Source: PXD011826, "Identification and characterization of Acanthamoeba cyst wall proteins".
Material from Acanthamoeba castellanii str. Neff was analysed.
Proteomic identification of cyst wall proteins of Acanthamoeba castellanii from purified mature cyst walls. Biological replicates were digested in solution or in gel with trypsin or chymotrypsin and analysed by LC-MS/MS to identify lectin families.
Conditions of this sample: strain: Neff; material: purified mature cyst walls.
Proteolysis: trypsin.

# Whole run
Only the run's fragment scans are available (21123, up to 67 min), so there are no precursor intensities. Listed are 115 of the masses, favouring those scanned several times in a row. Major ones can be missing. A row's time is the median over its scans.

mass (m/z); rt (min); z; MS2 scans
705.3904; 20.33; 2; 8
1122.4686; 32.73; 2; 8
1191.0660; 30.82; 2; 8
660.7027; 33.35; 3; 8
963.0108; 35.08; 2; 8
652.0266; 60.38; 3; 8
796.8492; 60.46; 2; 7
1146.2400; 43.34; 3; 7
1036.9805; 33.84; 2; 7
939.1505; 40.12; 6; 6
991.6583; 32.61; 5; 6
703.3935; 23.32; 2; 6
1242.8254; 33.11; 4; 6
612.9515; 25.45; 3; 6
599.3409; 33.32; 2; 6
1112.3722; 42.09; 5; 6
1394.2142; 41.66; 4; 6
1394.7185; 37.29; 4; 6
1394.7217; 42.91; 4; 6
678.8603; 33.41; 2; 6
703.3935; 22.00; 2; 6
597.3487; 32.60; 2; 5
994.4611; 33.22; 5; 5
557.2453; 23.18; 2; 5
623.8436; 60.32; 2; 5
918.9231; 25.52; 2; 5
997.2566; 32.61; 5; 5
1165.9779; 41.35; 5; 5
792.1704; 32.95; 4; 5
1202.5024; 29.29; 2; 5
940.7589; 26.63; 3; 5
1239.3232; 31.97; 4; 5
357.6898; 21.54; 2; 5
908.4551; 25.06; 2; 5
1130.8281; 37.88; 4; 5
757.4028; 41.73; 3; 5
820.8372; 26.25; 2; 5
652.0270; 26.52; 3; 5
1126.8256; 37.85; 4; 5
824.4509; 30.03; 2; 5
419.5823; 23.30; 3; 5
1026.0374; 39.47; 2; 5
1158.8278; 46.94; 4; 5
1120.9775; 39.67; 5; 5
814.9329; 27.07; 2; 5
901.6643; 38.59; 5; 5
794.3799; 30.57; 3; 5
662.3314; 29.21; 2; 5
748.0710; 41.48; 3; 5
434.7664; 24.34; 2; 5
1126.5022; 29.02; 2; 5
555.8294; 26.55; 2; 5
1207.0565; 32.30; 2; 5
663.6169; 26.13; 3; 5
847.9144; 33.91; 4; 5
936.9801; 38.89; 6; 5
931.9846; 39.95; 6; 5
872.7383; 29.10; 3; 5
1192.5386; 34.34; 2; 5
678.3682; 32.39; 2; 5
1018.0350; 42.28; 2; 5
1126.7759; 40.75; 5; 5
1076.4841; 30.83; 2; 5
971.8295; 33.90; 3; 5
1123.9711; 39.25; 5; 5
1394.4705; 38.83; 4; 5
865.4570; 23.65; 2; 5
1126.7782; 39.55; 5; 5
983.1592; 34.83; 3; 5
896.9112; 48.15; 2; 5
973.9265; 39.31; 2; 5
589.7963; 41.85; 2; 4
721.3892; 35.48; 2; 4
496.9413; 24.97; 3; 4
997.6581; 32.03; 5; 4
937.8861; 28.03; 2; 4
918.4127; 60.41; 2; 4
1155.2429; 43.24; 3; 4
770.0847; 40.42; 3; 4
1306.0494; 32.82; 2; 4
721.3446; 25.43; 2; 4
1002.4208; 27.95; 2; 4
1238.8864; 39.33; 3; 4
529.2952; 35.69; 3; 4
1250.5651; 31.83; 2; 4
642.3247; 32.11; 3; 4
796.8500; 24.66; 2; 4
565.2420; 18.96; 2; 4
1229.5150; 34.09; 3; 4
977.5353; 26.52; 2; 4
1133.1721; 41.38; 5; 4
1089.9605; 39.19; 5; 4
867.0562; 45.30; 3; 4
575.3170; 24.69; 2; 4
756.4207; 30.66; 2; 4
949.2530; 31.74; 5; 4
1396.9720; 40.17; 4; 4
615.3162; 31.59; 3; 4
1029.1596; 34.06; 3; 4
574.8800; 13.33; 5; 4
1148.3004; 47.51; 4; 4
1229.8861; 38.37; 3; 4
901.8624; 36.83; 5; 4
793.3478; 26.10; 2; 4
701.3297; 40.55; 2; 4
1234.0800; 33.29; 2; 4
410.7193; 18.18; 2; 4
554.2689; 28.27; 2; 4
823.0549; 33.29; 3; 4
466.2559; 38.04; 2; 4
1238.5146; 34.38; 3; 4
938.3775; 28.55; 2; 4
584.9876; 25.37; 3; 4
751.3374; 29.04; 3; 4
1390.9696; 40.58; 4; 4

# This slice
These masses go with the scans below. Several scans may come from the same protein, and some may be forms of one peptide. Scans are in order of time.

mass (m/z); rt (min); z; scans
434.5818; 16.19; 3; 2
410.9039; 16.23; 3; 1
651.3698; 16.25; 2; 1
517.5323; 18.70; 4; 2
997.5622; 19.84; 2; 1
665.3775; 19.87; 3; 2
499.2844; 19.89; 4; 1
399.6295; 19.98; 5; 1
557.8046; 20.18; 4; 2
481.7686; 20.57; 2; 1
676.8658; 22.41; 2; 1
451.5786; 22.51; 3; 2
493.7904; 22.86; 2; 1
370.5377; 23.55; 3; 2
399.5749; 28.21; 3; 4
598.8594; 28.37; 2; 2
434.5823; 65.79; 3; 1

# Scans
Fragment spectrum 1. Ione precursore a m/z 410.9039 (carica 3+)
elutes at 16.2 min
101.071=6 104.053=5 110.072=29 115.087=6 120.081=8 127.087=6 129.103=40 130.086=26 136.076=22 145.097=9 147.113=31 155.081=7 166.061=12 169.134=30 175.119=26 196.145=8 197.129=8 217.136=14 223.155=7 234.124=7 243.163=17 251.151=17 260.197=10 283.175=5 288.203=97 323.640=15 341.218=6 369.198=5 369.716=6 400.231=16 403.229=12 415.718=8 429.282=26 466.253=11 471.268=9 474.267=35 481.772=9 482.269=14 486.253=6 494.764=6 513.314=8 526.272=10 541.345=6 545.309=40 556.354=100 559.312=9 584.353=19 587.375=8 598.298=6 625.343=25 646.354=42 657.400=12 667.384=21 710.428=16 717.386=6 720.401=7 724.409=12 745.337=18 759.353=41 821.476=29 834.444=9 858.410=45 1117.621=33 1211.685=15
Peptide: LHQQHDVLLK (0.99)
Assignments: 858.410 (b7), 759.353 (b6), 129.103 (y1-H2O), 1117.621 (y9), 147.113 (y1), 110.072 (imm H), 130.086 (y1-NH3), 251.151 (b2), 482.269 (y8-NH3(2+)), 260.197 (y2), 481.772 (y8-H2O(2+)), 559.312 (y9(2+)), 587.375 (y5), 223.155 (a2), 486.253 (b8(2+)), 101.071 (imm Q)

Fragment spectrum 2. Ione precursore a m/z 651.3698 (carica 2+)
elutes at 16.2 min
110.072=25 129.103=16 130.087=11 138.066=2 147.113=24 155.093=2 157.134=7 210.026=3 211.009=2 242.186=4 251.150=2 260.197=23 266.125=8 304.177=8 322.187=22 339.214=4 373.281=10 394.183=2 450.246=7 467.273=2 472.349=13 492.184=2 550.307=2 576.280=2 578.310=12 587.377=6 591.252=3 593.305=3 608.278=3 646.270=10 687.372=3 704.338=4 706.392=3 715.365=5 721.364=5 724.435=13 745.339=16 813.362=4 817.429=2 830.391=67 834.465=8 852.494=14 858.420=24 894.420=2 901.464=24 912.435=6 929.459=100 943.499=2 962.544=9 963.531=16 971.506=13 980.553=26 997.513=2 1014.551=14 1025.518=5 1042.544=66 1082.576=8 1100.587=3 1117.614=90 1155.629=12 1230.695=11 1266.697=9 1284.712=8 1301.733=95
Against scan 1, this peptide measures about 71.04 Da heavier. Shared peaks include that scan's y1, y2, y5 and y9. Moved by the same mass: that scan's b2 to 322.187 (b3 here), b6 to 830.391 (b7 here), b7 to 929.459 (b8 here).
Peptide: ALHQQHDVLLK (0.99)
Assignments: 929.459 (b8), 1301.733 (p), 1117.614 (y9), 830.391 (b7), 1042.544 (b9), 980.553 (y8), 110.072 (imm H), 901.464 (a8), 147.113 (y1), 260.197 (y2), 322.187 (b3), 963.531 (y8-NH3), 129.103 (y1-H2O), 1014.551 (a9), 852.494 (y7), 724.435 (y6), 472.349 (y4), 1155.629 (b10), 578.310 (b5), 1230.695 (y10), 130.087 (y1-NH3), 373.281 (y3), 962.544 (y8-H2O), 304.177 (b3-H2O), 266.125 (internal HQ), 450.246 (b4), 157.134 (a2), 587.377 (y5), 912.435 (b8-NH3), 1025.518 (b9-NH3), 715.365 (b6), 813.362 (b7-NH3), 242.186 (y2-H2O), 1100.587 (y9-NH3), 687.372 (a6), 394.183 (internal HQQ), 251.150 (internal LH), 550.307 (y9-H2O(2+))

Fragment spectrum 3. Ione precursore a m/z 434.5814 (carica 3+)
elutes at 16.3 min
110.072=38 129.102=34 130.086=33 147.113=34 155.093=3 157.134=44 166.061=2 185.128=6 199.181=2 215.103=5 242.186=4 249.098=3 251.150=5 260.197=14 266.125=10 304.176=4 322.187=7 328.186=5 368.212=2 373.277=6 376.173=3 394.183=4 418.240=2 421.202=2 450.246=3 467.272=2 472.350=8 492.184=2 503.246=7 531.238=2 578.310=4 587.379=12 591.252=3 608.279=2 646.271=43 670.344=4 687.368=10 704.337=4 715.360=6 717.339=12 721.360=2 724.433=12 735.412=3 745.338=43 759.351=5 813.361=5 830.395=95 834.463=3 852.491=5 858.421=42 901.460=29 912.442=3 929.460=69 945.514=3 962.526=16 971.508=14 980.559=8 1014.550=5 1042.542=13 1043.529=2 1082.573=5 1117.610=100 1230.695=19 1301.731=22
The same neutral mass as scan 2, in a different charge state and at about the same time. The peaks in common include that scan's y3, y4, y5, y6, y7, y8, y9 and y10.
Peptide: ALHQQHDVLLK (0.99)
Assignments: 1117.610 (y9), 830.395 (b7), 929.460 (b8), 157.134 (a2), 110.072 (imm H), 147.113 (y1), 129.102 (y1-H2O), 130.086 (y1-NH3), 901.460 (a8), 1301.731 (p), 1230.695 (y10), 260.197 (y2), 1042.542 (b9), 587.379 (y5), 724.433 (y6), 266.125 (internal HQ), 687.368 (a6), 980.559 (y8), 472.350 (y4), 322.187 (b3), 373.277 (y3), 185.128 (b2), 715.360 (b6), 813.361 (b7-NH3), 1014.550 (a9), 328.186 (internal DVL), 852.491 (y7), 251.150 (internal LH), 215.103 (internal DV), 304.176 (b3-H2O), 578.310 (b5), 394.183 (internal HQQ), 242.186 (y2-H2O), 912.442 (b8-NH3), 450.246 (b4), 418.240 (y7-NH3(2+)), 531.238 (internal HQQH)

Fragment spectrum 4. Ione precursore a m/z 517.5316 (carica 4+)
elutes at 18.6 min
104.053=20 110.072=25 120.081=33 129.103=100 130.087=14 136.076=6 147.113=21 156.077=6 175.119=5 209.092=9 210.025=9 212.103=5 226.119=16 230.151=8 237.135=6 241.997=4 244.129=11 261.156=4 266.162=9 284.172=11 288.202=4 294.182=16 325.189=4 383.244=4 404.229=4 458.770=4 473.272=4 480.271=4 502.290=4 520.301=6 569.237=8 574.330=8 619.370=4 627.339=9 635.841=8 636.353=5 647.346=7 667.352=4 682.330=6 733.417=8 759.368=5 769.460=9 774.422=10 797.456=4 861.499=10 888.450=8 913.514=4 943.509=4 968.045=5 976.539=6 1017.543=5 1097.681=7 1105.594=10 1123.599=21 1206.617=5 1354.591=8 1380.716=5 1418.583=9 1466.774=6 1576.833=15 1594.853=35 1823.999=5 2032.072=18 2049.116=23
Peptide: DKTKPNLFFDKNVHVHK (0.99)
Assignments: 129.103 (y1-H2O), 1594.853 (y13), 120.081 (imm F), 110.072 (imm H), 1123.599 (y9), 147.113 (y1), 226.119 (b2-H2O), 1576.833 (y13-H2O), 130.087 (y1-NH3), 244.129 (b2), 284.172 (y2), 1105.594 (y9-H2O), 774.422 (b13(2+)), 861.499 (y7), 769.460 (a7), 266.162 (y2-H2O), 733.417 (y6), 230.151 (internal KT), 635.841 (y10(2+)), 520.301 (y4), 976.539 (y8), 237.135 (internal VH), 1823.999 (y15), 212.103 (internal PN), 1206.617 (b10), 968.045 (y16-NH3(2+)), 473.272 (b4), 325.189 (internal PNL), 667.352 (b6-NH3), 797.456 (b7), 619.370 (y5), 383.244 (y3), 502.290 (y4-H2O)

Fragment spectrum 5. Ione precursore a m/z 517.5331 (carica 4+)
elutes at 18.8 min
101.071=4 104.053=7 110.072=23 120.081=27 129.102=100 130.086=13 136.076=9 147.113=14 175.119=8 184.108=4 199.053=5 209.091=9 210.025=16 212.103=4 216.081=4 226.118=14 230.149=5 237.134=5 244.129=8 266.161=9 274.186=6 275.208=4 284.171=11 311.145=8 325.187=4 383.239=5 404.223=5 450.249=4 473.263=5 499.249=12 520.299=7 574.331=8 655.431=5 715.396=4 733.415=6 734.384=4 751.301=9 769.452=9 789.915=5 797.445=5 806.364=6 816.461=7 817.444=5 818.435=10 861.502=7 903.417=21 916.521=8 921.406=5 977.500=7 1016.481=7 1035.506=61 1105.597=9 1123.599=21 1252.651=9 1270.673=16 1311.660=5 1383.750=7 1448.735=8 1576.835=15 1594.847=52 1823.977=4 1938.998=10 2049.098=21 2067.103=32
Same precursor as scan 4 and at about the same time. The peaks in common include that scan's y2, y3, y4, y6, y7, y9, y13 and y15.
Peptide: DKTKPNLFFDKNVHVHK (0.99)
Assignments: 129.102 (y1-H2O), 1594.847 (y13), 2067.103 (p), 120.081 (imm F), 110.072 (imm H), 1123.599 (y9), 1270.673 (y10), 1576.835 (y13-H2O), 226.118 (b2-H2O), 147.113 (y1), 130.086 (y1-NH3), 284.171 (y2), 1252.651 (y10-H2O), 769.452 (a7), 1105.597 (y9-H2O), 266.161 (y2-H2O), 244.129 (b2), 1448.735 (b12), 861.502 (y7), 520.299 (y4), 1383.750 (y11), 733.415 (y6), 473.263 (internal VHVH), 797.445 (b7), 383.239 (y3), 1823.977 (y15), 325.187 (internal PNL)

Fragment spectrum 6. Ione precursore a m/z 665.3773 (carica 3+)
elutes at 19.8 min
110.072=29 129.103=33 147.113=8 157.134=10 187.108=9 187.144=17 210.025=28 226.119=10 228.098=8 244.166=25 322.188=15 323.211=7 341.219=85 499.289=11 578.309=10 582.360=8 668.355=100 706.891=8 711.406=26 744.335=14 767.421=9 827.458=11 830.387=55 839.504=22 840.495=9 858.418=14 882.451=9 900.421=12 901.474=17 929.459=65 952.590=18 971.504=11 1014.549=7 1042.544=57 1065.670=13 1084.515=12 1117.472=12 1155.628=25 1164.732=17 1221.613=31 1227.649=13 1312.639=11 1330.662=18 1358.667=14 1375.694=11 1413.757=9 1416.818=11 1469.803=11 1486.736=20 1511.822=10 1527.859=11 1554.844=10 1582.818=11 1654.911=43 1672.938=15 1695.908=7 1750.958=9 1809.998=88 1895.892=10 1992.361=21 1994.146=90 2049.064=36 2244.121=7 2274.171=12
Relative to scan 2, the neutral mass is about 692.39 Da heavier. The peaks in common include scan 2's b3, b5, b7, b8, b9, b10 and y1. Shifted by that mass: that scan's y2 to 952.590 (y9 here), y3 to 1065.670 (y10 here), y4 to 1164.732 (y11 here), y6 to 1416.818 (y13 here), y8 to 1672.938 (y15 here).
Peptide: ALHQQHDVLLKEVAAPPK (0.99)
Assignments: 1809.998 (y16), 341.219 (y3), 929.459 (b8), 1042.544 (b9), 830.387 (b7), 1654.911 (y15-H2O), 129.103 (y1-H2O), 110.072 (imm H), 711.406 (y7), 244.166 (y2), 1155.628 (b10), 839.504 (y8), 952.590 (y9), 1164.732 (y11), 1672.938 (y15), 322.188 (b3), 1065.670 (y10), 1416.818 (y13), 1527.859 (y14-NH3), 827.458 (b15(2+)), 578.309 (b5), 1511.822 (b13), 157.134 (a2), 1750.958 (b16), 582.360 (y6), 147.113 (y1), 706.891 (b12(2+)), 1014.549 (a9)

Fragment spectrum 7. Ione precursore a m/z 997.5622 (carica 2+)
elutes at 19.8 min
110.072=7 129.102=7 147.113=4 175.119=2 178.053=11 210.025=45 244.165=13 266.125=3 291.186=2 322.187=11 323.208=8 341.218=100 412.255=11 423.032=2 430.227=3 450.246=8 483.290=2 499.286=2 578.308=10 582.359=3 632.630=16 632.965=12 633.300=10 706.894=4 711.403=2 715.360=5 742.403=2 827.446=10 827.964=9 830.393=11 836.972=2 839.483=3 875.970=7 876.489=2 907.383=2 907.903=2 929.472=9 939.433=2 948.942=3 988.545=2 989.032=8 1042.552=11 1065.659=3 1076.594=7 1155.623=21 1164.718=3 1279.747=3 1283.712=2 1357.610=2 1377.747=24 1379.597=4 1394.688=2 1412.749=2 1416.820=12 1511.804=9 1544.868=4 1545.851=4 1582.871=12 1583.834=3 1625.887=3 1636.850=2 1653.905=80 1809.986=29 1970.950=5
Same neutral mass as scan 6, at another charge and at about the same time. Shared peaks include that scan's y2, y3, y6, y7, y10, y11, y13 and y16.
Peptide: ALHQQHDVLLKEVAAPPK (0.99)
Assignments: 341.218 (y3), 1653.905 (b15), 1809.986 (y16), 1155.623 (b10), 244.165 (y2), 1582.871 (b14), 1416.820 (y13), 830.393 (b7), 322.187 (b3), 1042.552 (b9), 412.255 (y4), 827.446 (b15(2+)), 578.308 (b5), 1511.804 (b13), 929.472 (b8), 827.964 (y15-H2O(2+)), 989.032 (p-NH3(2+)), 323.208 (y3-H2O), 450.246 (b4), 110.072 (imm H), 875.970 (b16(2+)), 129.102 (y1-H2O), 715.360 (b6), 147.113 (y1), 1544.868 (y14), 706.894 (b12(2+)), 1279.747 (y12), 266.125 (internal HQ), 1164.718 (y11), 839.483 (y8), 1065.659 (y10), 582.359 (y6), 1283.712 (b11), 483.290 (y5), 988.545 (p-H2O(2+)), 1412.749 (b12), 836.972 (y15(2+)), 1636.850 (b15-NH3), 711.403 (y7)

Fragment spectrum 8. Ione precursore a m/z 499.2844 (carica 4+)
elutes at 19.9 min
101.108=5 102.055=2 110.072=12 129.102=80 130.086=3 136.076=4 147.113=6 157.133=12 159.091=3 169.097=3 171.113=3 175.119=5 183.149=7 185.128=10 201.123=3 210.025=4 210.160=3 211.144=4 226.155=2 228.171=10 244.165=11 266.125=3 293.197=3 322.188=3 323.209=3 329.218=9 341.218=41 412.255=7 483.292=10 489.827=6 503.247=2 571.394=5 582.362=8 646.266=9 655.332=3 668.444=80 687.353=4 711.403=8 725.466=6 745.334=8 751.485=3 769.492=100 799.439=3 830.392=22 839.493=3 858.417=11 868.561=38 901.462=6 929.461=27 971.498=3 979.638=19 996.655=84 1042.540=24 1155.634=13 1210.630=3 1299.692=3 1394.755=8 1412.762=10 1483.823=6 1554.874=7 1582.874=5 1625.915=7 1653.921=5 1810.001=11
Same neutral mass as scan 7, at another charge and at about the same time. Shared peaks include scan 7's y2, y3, y4, y5, y6, y7, y8 and y16.
Peptide: ALHQQHDVLLKEVAAPPK (0.99)
Assignments: 129.102 (y1-H2O), 341.218 (y3), 929.461 (b8), 1042.540 (b9), 830.392 (b7), 1155.634 (b10), 110.072 (imm H), 157.133 (a2), 1810.001 (y16), 244.165 (y2), 1412.762 (b12), 483.292 (y5), 185.128 (b2), 1394.755 (b12-H2O), 582.362 (y6), 711.403 (y7), 412.255 (y4), 1554.874 (a14), 1625.915 (a15), 901.462 (a8), 147.113 (y1), 101.108 (imm K), 1653.921 (b15), 1582.874 (b14), 322.188 (b3), 323.209 (y3-H2O), 130.086 (y1-NH3), 171.113 (y3(2+)), 839.493 (y8), 226.155 (y2-H2O), 102.055 (imm E)

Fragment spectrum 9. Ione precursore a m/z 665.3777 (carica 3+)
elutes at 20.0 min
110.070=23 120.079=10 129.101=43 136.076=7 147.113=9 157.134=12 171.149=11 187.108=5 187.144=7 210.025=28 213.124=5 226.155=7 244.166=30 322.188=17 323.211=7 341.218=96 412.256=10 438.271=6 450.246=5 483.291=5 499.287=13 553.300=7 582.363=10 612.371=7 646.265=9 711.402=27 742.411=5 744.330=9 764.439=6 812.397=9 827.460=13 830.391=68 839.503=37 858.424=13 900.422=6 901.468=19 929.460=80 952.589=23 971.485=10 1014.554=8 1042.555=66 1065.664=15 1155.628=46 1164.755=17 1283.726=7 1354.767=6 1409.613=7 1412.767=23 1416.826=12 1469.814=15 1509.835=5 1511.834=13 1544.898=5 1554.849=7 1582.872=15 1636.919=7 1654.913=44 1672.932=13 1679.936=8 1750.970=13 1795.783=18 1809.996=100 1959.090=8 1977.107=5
Same precursor as scan 6 and at about the same time. Recurring here: scan 6's y6, y7, y8, y9, y10, y13, y15 and y16.
Peptide: ALHQQHDVLLKEVAAPPK (0.99)
Assignments: 1809.996 (y16), 341.218 (y3), 929.460 (b8), 830.391 (b7), 1042.555 (b9), 1155.628 (b10), 1654.913 (y15-H2O), 129.101 (y1-H2O), 839.503 (y8), 244.166 (y2), 711.402 (y7), 1412.767 (b12), 952.589 (y9), 110.070 (imm H), 901.468 (a8), 322.188 (b3), 1065.664 (y10), 1582.872 (b14), 1750.970 (b16), 827.460 (b15(2+)), 1672.932 (y15), 1511.834 (b13), 1416.826 (y13), 157.134 (a2), 412.256 (y4), 582.363 (y6), 147.113 (y1), 1014.554 (a9), 1283.726 (b11), 226.155 (y2-H2O), 764.439 (y14-NH3(2+)), 1544.898 (y14), 450.246 (b4), 483.291 (y5)
Probably co-isolated: VVKEEYGFDDC[+57.0215]VDYKK, 3+, precursor 665.31. Ions: 438.271 (y3), 553.300 (y4), 812.397 (y6), 1409.613 (y11), 1795.783 (y14)

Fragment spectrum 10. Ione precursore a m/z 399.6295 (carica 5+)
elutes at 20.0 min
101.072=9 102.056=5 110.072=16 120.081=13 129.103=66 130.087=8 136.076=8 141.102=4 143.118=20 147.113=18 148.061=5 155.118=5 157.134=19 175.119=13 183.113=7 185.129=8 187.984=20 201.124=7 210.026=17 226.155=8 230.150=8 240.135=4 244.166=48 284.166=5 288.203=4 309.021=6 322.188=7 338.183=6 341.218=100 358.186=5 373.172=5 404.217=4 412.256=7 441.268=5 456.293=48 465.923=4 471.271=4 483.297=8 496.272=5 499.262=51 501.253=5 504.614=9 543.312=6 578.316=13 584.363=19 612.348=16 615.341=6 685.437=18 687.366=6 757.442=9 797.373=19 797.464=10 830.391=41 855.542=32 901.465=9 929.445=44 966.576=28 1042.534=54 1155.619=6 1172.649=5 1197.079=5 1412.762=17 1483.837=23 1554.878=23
Same neutral mass as scan 9, in a different charge state and at about the same time. The peaks in common include that scan's b9, b10, b12, y1, y2, y3, y4 and y5.
Peptide: ALHQQHDVLLKEVAAPPK (0.99)
Assignments: 341.218 (y3), 129.103 (y1-H2O), 1042.534 (b9), 244.166 (y2), 830.391 (b7), 157.134 (a2), 147.113 (y1), 1412.762 (b12), 110.072 (imm H), 578.316 (b10(2+)), 101.072 (imm Q), 504.614 (b13(3+)), 185.129 (b2), 226.155 (y2-H2O), 483.297 (y5), 130.087 (y1-NH3), 322.188 (b3), 412.256 (y4), 1155.619 (b10), 102.056 (imm E), 358.186 (b6(2+)), 441.268 (internal DVLL), 240.135 (internal AAP)

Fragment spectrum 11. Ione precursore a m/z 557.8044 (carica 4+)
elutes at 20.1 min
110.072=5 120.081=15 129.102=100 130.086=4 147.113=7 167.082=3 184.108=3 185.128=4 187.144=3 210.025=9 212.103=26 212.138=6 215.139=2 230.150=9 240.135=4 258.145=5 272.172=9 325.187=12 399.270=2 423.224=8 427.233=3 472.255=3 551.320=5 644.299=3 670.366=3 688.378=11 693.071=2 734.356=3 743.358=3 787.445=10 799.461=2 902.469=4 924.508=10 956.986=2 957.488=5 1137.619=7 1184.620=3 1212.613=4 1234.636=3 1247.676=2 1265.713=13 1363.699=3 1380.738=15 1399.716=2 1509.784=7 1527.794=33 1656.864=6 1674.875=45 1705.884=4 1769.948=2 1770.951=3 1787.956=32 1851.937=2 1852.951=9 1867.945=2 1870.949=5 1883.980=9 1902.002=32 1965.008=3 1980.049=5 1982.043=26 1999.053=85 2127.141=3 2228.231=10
Peptide: TKPNLFFDKNVHVHKFEK (0.99)
Assignments: 129.102 (y1-H2O), 1999.053 (y16), 1674.875 (y13), 1527.794 (y12), 1902.002 (y15), 1787.956 (y14), 1982.043 (y16-NH3), 212.103 (internal PN), 1380.738 (y11), 120.081 (imm F), 1265.713 (y10), 325.187 (internal PNL), 688.378 (y5), 924.508 (y7), 787.445 (y6), 1883.980 (y15-H2O), 230.150 (b2), 423.224 (y3), 1509.784 (y12-H2O), 1137.619 (y9), 147.113 (y1), 212.138 (b2-H2O), 1656.864 (y13-H2O), 110.072 (imm H), 258.145 (y2-H2O), 551.320 (y4), 130.086 (y1-NH3), 1770.951 (y14-H2O M+1), 734.356 (internal PNLFFD), 184.108 (internal PN-CO), 472.255 (internal PNLF), 670.366 (y5-H2O), 2127.141 (y17), 1769.948 (y14-H2O)

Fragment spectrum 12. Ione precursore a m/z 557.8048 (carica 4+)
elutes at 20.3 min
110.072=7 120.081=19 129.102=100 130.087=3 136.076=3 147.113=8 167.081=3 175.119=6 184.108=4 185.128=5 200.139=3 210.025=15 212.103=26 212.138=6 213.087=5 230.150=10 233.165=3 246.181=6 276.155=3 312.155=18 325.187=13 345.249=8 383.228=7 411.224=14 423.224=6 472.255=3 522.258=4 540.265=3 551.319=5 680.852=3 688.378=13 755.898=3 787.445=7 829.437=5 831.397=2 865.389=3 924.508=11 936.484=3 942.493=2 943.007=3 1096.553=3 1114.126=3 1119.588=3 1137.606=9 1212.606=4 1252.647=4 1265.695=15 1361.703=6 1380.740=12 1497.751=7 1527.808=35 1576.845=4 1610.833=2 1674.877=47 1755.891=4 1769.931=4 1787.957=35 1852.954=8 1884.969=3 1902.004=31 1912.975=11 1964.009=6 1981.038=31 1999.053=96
The same precursor as scan 11 and at about the same time. The peaks in common include that scan's y7, y9, y11, y12, y13, y14, y15 and y16.
Peptide: TKPNLFFDKNVHVHKFEK (0.99)
Assignments: 129.102 (y1-H2O), 1999.053 (y16), 1674.877 (y13), 1527.808 (y12), 1787.957 (y14), 1981.038 (y16-H2O), 1902.004 (y15), 212.103 (internal PN), 120.081 (imm F), 688.378 (y5), 325.187 (internal PNL), 1380.740 (y11), 924.508 (y7), 230.150 (b2), 1137.606 (y9), 147.113 (y1), 787.445 (y6), 110.072 (imm H), 423.224 (y3), 212.138 (b2-H2O), 551.319 (y4), 184.108 (internal PN-CO), 276.155 (y2), 755.898 (y12-NH3(2+)), 1884.969 (y15-NH3), 472.255 (internal PNLF), 130.087 (y1-NH3), 942.493 (y15-H2O(2+))

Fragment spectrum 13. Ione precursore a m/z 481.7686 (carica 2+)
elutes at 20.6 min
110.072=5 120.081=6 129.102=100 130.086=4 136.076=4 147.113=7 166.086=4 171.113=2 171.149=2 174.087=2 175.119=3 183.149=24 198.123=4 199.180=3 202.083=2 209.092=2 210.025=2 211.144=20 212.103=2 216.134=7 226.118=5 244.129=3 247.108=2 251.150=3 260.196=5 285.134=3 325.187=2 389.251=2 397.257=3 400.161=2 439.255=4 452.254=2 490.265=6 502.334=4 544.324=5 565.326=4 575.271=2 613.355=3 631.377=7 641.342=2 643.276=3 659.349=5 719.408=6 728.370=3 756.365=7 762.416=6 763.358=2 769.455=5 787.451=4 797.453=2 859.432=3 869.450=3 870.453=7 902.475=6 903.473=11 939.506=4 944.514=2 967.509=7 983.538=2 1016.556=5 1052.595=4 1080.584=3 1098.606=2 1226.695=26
Peptide: none found

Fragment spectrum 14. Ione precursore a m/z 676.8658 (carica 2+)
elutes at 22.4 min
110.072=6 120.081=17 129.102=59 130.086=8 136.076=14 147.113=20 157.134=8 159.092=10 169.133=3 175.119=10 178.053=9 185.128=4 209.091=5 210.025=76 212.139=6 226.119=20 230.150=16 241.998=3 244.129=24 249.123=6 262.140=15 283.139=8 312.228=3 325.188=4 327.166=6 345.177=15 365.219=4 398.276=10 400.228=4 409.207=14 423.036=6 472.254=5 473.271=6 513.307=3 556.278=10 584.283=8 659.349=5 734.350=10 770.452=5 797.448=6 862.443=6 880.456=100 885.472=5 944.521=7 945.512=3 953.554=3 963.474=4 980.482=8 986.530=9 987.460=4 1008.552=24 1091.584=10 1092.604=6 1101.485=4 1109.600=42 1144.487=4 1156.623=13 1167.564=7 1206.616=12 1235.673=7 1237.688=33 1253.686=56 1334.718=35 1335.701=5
Compared with scan 4, this peptide measures about 714.38 Da lighter. Shared peaks include that scan's b2, b4, b7, b10 and y1. Shifted by that mass: that scan's y13 to 880.456 (y7 here), y15 to 1109.600 (y9 here).
Peptide: DKTKPNLFFDK (0.99)
Assignments: 880.456 (y7), 129.102 (y1-H2O), 1109.600 (y9), 1237.688 (y10), 244.129 (b2), 1008.552 (y8), 147.113 (y1), 226.119 (b2-H2O), 120.081 (imm F), 230.150 (internal KT), 262.140 (y2), 345.177 (b3), 409.207 (y3), 1206.616 (b10), 556.278 (y4), 1091.584 (b9), 734.350 (internal PNLFFD), 130.086 (y1-NH3), 944.521 (b8), 797.448 (b7), 212.139 (internal KT-H2O), 473.271 (b4), 327.166 (b3-H2O), 862.443 (y7-H2O), 472.254 (internal PNLF), 325.188 (internal PNL)

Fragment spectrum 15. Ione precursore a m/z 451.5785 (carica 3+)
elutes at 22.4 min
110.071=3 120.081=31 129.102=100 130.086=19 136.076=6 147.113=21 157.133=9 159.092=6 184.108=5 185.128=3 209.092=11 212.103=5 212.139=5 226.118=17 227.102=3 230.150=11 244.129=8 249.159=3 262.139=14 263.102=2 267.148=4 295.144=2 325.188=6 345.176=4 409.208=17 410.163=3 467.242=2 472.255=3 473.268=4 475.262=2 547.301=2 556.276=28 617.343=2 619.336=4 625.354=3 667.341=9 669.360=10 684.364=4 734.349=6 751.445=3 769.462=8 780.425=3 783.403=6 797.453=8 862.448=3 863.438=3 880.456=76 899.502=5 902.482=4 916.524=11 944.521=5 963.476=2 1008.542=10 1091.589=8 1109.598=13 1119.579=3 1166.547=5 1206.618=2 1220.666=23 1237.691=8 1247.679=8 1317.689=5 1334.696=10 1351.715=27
The same neutral mass as scan 14, in a different charge state and at about the same time. The peaks in common include that scan's y1, y2, y3, y4, y7, y8, y9 and y10.
Peptide: DKTKPNLFFDK (0.99)
Assignments: 129.102 (y1-H2O), 880.456 (y7), 120.081 (imm F), 556.276 (y4), 1220.666 (y10-NH3), 147.113 (y1), 130.086 (y1-NH3), 226.118 (b2-H2O), 409.208 (y3), 262.139 (y2), 1109.598 (y9), 230.150 (internal KT), 916.524 (a8), 669.360 (y5), 1008.542 (y8), 667.341 (b6-NH3), 244.129 (b2), 1237.691 (y10), 797.453 (b7), 1091.589 (b9), 783.403 (y6), 734.349 (internal PNLFFD), 325.188 (internal PNL), 944.521 (b8), 212.139 (internal KT-H2O), 184.108 (internal PN-CO), 212.103 (internal PN), 267.148 (internal FF-CO), 473.268 (b4), 345.176 (b3), 684.364 (b6), 472.255 (internal PNLF), 862.448 (y7-H2O), 227.102 (b2-NH3), 780.425 (b7-NH3), 1206.618 (b10), 295.144 (internal FF), 263.102 (internal FD)

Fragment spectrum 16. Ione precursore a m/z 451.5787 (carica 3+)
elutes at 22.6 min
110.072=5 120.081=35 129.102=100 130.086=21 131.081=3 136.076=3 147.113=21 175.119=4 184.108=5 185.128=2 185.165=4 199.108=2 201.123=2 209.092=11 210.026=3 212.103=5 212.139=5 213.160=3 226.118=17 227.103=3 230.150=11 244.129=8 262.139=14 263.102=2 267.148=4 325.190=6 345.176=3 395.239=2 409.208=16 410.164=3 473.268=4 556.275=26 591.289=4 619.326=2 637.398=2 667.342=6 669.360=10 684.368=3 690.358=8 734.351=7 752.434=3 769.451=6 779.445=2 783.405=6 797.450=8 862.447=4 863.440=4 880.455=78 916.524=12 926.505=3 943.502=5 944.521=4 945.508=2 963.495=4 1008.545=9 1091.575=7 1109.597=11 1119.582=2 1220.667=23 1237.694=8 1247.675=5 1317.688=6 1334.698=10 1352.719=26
Same precursor as scan 15 and at about the same time. Recurring here: scan 15's y3, y4, y5, y6, y7, y8, y9 and y10.
Peptide: DKTKPNLFFDK (0.99)
Assignments: 129.102 (y1-H2O), 880.455 (y7), 120.081 (imm F), 1352.719 (p), 556.275 (y4), 1220.667 (y10-NH3), 130.086 (y1-NH3), 147.113 (y1), 226.118 (b2-H2O), 409.208 (y3), 262.139 (y2), 916.524 (a8), 1109.597 (y9), 230.150 (internal KT), 669.360 (y5), 1008.545 (y8), 1237.694 (y10), 244.129 (b2), 797.450 (b7), 734.351 (internal PNLFFD), 783.405 (y6), 769.451 (a7), 325.190 (internal PNL), 667.342 (b6-NH3), 184.108 (internal PN-CO), 212.103 (internal PN), 212.139 (internal KT-H2O), 473.268 (b4), 862.447 (y7-H2O), 944.521 (b8), 345.176 (b3), 684.368 (b6), 227.103 (b2-NH3), 926.505 (b8-H2O), 779.445 (b7-H2O), 619.326 (internal PNLFF), 263.102 (internal FD)

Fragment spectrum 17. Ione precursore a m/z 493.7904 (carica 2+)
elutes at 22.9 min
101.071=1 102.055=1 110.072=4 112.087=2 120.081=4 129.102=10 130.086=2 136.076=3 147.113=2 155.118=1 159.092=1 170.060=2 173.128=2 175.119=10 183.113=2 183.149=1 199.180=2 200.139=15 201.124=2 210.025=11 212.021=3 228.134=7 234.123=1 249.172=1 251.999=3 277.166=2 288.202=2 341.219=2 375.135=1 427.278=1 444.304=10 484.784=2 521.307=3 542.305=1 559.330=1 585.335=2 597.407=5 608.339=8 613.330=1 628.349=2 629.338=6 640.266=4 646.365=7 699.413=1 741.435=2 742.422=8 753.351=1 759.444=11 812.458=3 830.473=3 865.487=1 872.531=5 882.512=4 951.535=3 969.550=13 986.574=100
Peptide: NLLSDIRR (0.98)
Assignments: 986.574 (p), 200.139 (a2), 759.444 (y6), 444.304 (y3), 175.119 (y1), 742.422 (y6-NH3), 228.134 (b2), 646.365 (y5), 629.338 (y5-NH3), 872.531 (y7), 812.458 (b7), 341.219 (b3), 484.784 (p-H2O(2+)), 112.087 (imm R-NH3), 628.349 (y5-H2O), 741.435 (y6-H2O), 427.278 (y3-NH3), 542.305 (y4-NH3), 559.330 (y4)

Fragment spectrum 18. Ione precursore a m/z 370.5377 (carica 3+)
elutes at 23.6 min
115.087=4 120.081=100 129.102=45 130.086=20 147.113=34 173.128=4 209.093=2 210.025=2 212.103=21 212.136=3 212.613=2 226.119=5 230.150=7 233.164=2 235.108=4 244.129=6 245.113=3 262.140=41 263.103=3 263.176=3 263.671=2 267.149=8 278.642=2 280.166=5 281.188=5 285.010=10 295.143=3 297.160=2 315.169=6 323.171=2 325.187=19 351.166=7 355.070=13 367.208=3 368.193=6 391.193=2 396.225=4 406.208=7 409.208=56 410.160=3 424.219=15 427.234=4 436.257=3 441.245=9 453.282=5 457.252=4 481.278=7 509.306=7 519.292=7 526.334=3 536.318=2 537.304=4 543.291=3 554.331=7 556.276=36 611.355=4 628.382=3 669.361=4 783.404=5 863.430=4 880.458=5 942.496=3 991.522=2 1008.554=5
Against scan 15, the neutral mass is about 243.12 Da lighter. Shared peaks include scan 15's y1, y2, y3, y4, y5, y6, y7 and y8. Shifted by that mass: that scan's b4 to 230.150 (b2 here), b6 to 441.245 (b4 here), b7 to 554.331 (b5 here).
Peptide: TKPNLFFDK (0.99)
Assignments: 120.081 (imm F), 409.208 (y3), 129.102 (y1-H2O), 262.140 (y2), 556.276 (y4), 147.113 (y1), 212.103 (internal PN), 130.086 (y1-NH3), 325.187 (internal PNL), 424.219 (b4-NH3), 441.245 (b4), 267.149 (internal FF-CO), 230.150 (b2), 554.331 (b5), 244.129 (y2-H2O), 783.404 (y6), 880.458 (y7), 453.282 (internal KPNL), 1008.554 (y8), 537.304 (b5-NH3), 669.361 (y5), 235.108 (internal FD-CO), 863.430 (y7-NH3), 263.103 (internal FD), 295.143 (internal FF), 245.113 (y2-NH3), 212.136 (b2-H2O), 526.334 (a5), 536.318 (b5-H2O), 278.642 (y4(2+)), 391.193 (y3-H2O), 991.522 (y8-NH3), 212.613 (b4-NH3(2+))

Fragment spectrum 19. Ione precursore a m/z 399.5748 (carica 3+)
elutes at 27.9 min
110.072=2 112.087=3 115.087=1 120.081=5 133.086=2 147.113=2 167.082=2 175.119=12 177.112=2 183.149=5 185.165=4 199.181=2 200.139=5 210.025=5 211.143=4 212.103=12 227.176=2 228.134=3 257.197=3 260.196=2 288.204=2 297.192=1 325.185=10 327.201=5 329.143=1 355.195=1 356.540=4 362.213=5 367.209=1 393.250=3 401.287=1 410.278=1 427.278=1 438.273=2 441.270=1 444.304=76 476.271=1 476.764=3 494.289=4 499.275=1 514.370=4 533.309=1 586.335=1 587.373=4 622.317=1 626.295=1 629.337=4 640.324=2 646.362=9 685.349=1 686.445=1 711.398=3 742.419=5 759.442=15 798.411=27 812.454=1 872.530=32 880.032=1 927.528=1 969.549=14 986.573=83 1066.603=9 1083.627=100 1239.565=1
Compared with scan 17, the neutral mass is about 210.14 Da heavier. Shared peaks include scan 17's y1, y3, y5, y6 and y7. Moved by the same mass: scan 17's b2 to 438.273 (b4 here).
Peptide: LPNLLSDIRR (0.99)
Assignments: 1083.627 (y9), 986.573 (y8), 444.304 (y3), 872.530 (y7), 759.442 (y6), 969.549 (y8-NH3), 175.119 (y1), 212.103 (internal PN), 325.185 (b3), 1066.603 (y9-NH3), 646.362 (y5), 742.419 (y6-NH3), 200.139 (internal NL-CO), 183.149 (a2), 629.337 (y5-NH3), 211.143 (b2), 228.134 (internal NL), 112.087 (imm R-NH3), 438.273 (b4), 199.181 (internal LL-CO), 227.176 (internal LL), 533.309 (y9-H2O(2+)), 427.278 (y3-NH3), 410.278 (a4), 297.192 (a3)

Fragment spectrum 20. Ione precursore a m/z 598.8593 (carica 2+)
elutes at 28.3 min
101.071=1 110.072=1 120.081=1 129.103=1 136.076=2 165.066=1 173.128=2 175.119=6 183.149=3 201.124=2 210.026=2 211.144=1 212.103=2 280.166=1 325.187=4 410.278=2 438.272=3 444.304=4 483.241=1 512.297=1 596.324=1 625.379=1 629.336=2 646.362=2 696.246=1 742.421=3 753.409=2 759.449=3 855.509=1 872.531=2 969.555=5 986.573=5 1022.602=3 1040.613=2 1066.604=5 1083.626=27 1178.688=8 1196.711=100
The same neutral mass as scan 19, at another charge and at about the same time. Shared peaks include that scan's b4, y1, y3, y5, y6, y7, y8 and y9.
Peptide: LPNLLSDIRR (0.99)
Assignments: 1196.711 (p), 1083.626 (y9), 175.119 (y1), 986.573 (y8), 969.555 (y8-NH3), 1066.604 (y9-NH3), 325.187 (b3), 444.304 (y3), 1022.602 (b9), 759.449 (y6), 742.421 (y6-NH3), 183.149 (a2), 438.272 (b4), 646.362 (y5), 753.409 (b7), 629.336 (y5-NH3), 410.278 (a4), 872.531 (y7), 211.144 (b2), 855.509 (y7-NH3)

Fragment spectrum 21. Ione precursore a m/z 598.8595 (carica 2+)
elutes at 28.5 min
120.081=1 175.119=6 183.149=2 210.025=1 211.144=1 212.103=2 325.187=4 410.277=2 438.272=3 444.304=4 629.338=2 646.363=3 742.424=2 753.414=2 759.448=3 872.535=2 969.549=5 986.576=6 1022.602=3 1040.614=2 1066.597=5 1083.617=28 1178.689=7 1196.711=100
Same precursor as scan 20 and at about the same time. The peaks in common include scan 20's b7, b9, y1, y3, y5, y6, y7 and y8.
Peptide: LPNLLSDIRR (0.99)
Assignments: 1196.711 (p), 175.119 (y1), 986.576 (y8), 1066.597 (y9-NH3), 969.549 (y8-NH3), 325.187 (b3), 444.304 (y3), 1022.602 (b9), 759.448 (y6), 646.363 (y5), 438.272 (b4), 742.424 (y6-NH3), 629.338 (y5-NH3), 872.535 (y7), 183.149 (a2), 410.277 (a4), 212.103 (internal PN), 753.414 (b7), 211.144 (b2)

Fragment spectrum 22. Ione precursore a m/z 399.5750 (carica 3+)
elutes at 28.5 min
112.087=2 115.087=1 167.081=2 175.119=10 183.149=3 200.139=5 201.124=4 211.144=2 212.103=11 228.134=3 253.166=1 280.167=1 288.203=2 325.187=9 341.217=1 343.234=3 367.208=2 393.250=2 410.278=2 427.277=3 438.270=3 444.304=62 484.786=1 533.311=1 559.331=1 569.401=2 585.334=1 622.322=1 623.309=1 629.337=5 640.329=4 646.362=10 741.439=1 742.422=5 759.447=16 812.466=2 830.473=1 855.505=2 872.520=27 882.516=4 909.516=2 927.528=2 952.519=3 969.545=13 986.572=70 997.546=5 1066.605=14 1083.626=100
The same precursor as scan 19. The peaks in common include scan 19's b3, b4, y1, y3, y5, y6, y8 and y9.
Peptide: LPNLLSDIRR (0.99)
Assignments: 1083.626 (y9), 986.572 (y8), 444.304 (y3), 759.447 (y6), 1066.605 (y9-NH3), 969.545 (y8-NH3), 212.103 (internal PN), 175.119 (y1), 646.362 (y5), 325.187 (b3), 629.337 (y5-NH3), 200.139 (internal NL-CO), 742.422 (y6-NH3), 640.329 (internal PNLLSD), 201.124 (internal LS), 183.149 (a2), 427.277 (y3-NH3), 438.270 (b4), 228.134 (internal NL), 211.144 (b2), 855.505 (y7-NH3), 410.278 (a4), 112.087 (imm R-NH3), 533.311 (y9-H2O(2+)), 280.167 (y4(2+)), 341.217 (internal NLL), 741.439 (y6-H2O), 484.786 (y8-H2O(2+)), 559.331 (y4)

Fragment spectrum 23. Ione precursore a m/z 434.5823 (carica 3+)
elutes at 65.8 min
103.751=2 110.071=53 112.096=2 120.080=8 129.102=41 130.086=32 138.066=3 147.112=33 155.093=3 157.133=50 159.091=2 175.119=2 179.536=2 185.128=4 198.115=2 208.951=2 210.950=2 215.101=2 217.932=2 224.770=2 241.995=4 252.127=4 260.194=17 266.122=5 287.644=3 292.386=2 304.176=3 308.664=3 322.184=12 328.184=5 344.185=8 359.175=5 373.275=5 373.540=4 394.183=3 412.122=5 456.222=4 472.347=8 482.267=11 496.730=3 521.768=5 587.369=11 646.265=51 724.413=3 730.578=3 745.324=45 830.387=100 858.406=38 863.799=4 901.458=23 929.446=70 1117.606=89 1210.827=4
The same neutral mass as scan 2, at another charge, but 50 min later. Shared peaks include scan 2's b7, b8, y1, y2, y3, y4, y5 and y9.
Peptide: ALHQQHDVLLK (0.99)
Assignments: 830.387 (b7), 1117.606 (y9), 929.446 (b8), 110.071 (imm H), 157.133 (a2), 129.102 (y1-H2O), 147.112 (y1), 130.086 (y1-NH3), 901.458 (a8), 260.194 (y2), 322.184 (b3), 482.267 (y8-NH3(2+)), 587.369 (y5), 472.347 (y4), 328.184 (internal DVL), 266.122 (internal HQ), 521.768 (b9(2+)), 373.275 (y3), 185.128 (b2), 456.222 (b8-H2O(2+)), 304.176 (b3-H2O), 215.101 (internal DV)

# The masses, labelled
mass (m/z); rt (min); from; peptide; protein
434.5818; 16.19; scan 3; ALHQQHDVLLK; WH2 motif domain containing protein (L8GE17)
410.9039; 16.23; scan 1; LHQQHDVLLK; WH2 motif domain containing protein (L8GE17)
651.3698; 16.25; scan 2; ALHQQHDVLLK; WH2 motif domain containing protein (L8GE17)
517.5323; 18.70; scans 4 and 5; DKTKPNLFFDKNVHVHK; WH2 motif domain containing protein (L8GE17)
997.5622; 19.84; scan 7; ALHQQHDVLLKEVAAPPK; WH2 motif domain containing protein (L8GE17)
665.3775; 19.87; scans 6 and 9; ALHQQHDVLLKEVAAPPK; WH2 motif domain containing protein (L8GE17)
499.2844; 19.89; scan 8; ALHQQHDVLLKEVAAPPK; WH2 motif domain containing protein (L8GE17)
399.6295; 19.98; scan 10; ALHQQHDVLLKEVAAPPK; WH2 motif domain containing protein (L8GE17)
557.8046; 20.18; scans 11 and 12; TKPNLFFDKNVHVHKFEK; WH2 motif domain containing protein (L8GE17)
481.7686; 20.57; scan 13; unknown; -
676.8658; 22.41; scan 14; DKTKPNLFFDK; WH2 motif domain containing protein (L8GE17)
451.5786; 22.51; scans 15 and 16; DKTKPNLFFDK; WH2 motif domain containing protein (L8GE17)
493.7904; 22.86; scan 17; NLLSDIRR; WH2 motif domain containing protein (L8GE17)
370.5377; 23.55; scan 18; TKPNLFFDK; WH2 motif domain containing protein (L8GE17)
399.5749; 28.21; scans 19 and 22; LPNLLSDIRR; WH2 motif domain containing protein (L8GE17)
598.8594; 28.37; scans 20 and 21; LPNLLSDIRR; WH2 motif domain containing protein (L8GE17)
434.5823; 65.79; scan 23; ALHQQHDVLLK; WH2 motif domain containing protein (L8GE17)

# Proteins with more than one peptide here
- Scans 1, 2, 3, 4, 5, 6, 7, 8, 9, 10, 11, 12, 14, 15, 16, 17, 18, 19, 20, 21, 22 and 23: 9 peptides of WH2 motif domain containing protein (ACA1_127630, L8GE17). These scans cover residues 196-205, 236-253 and 261-280 of its 335 residues.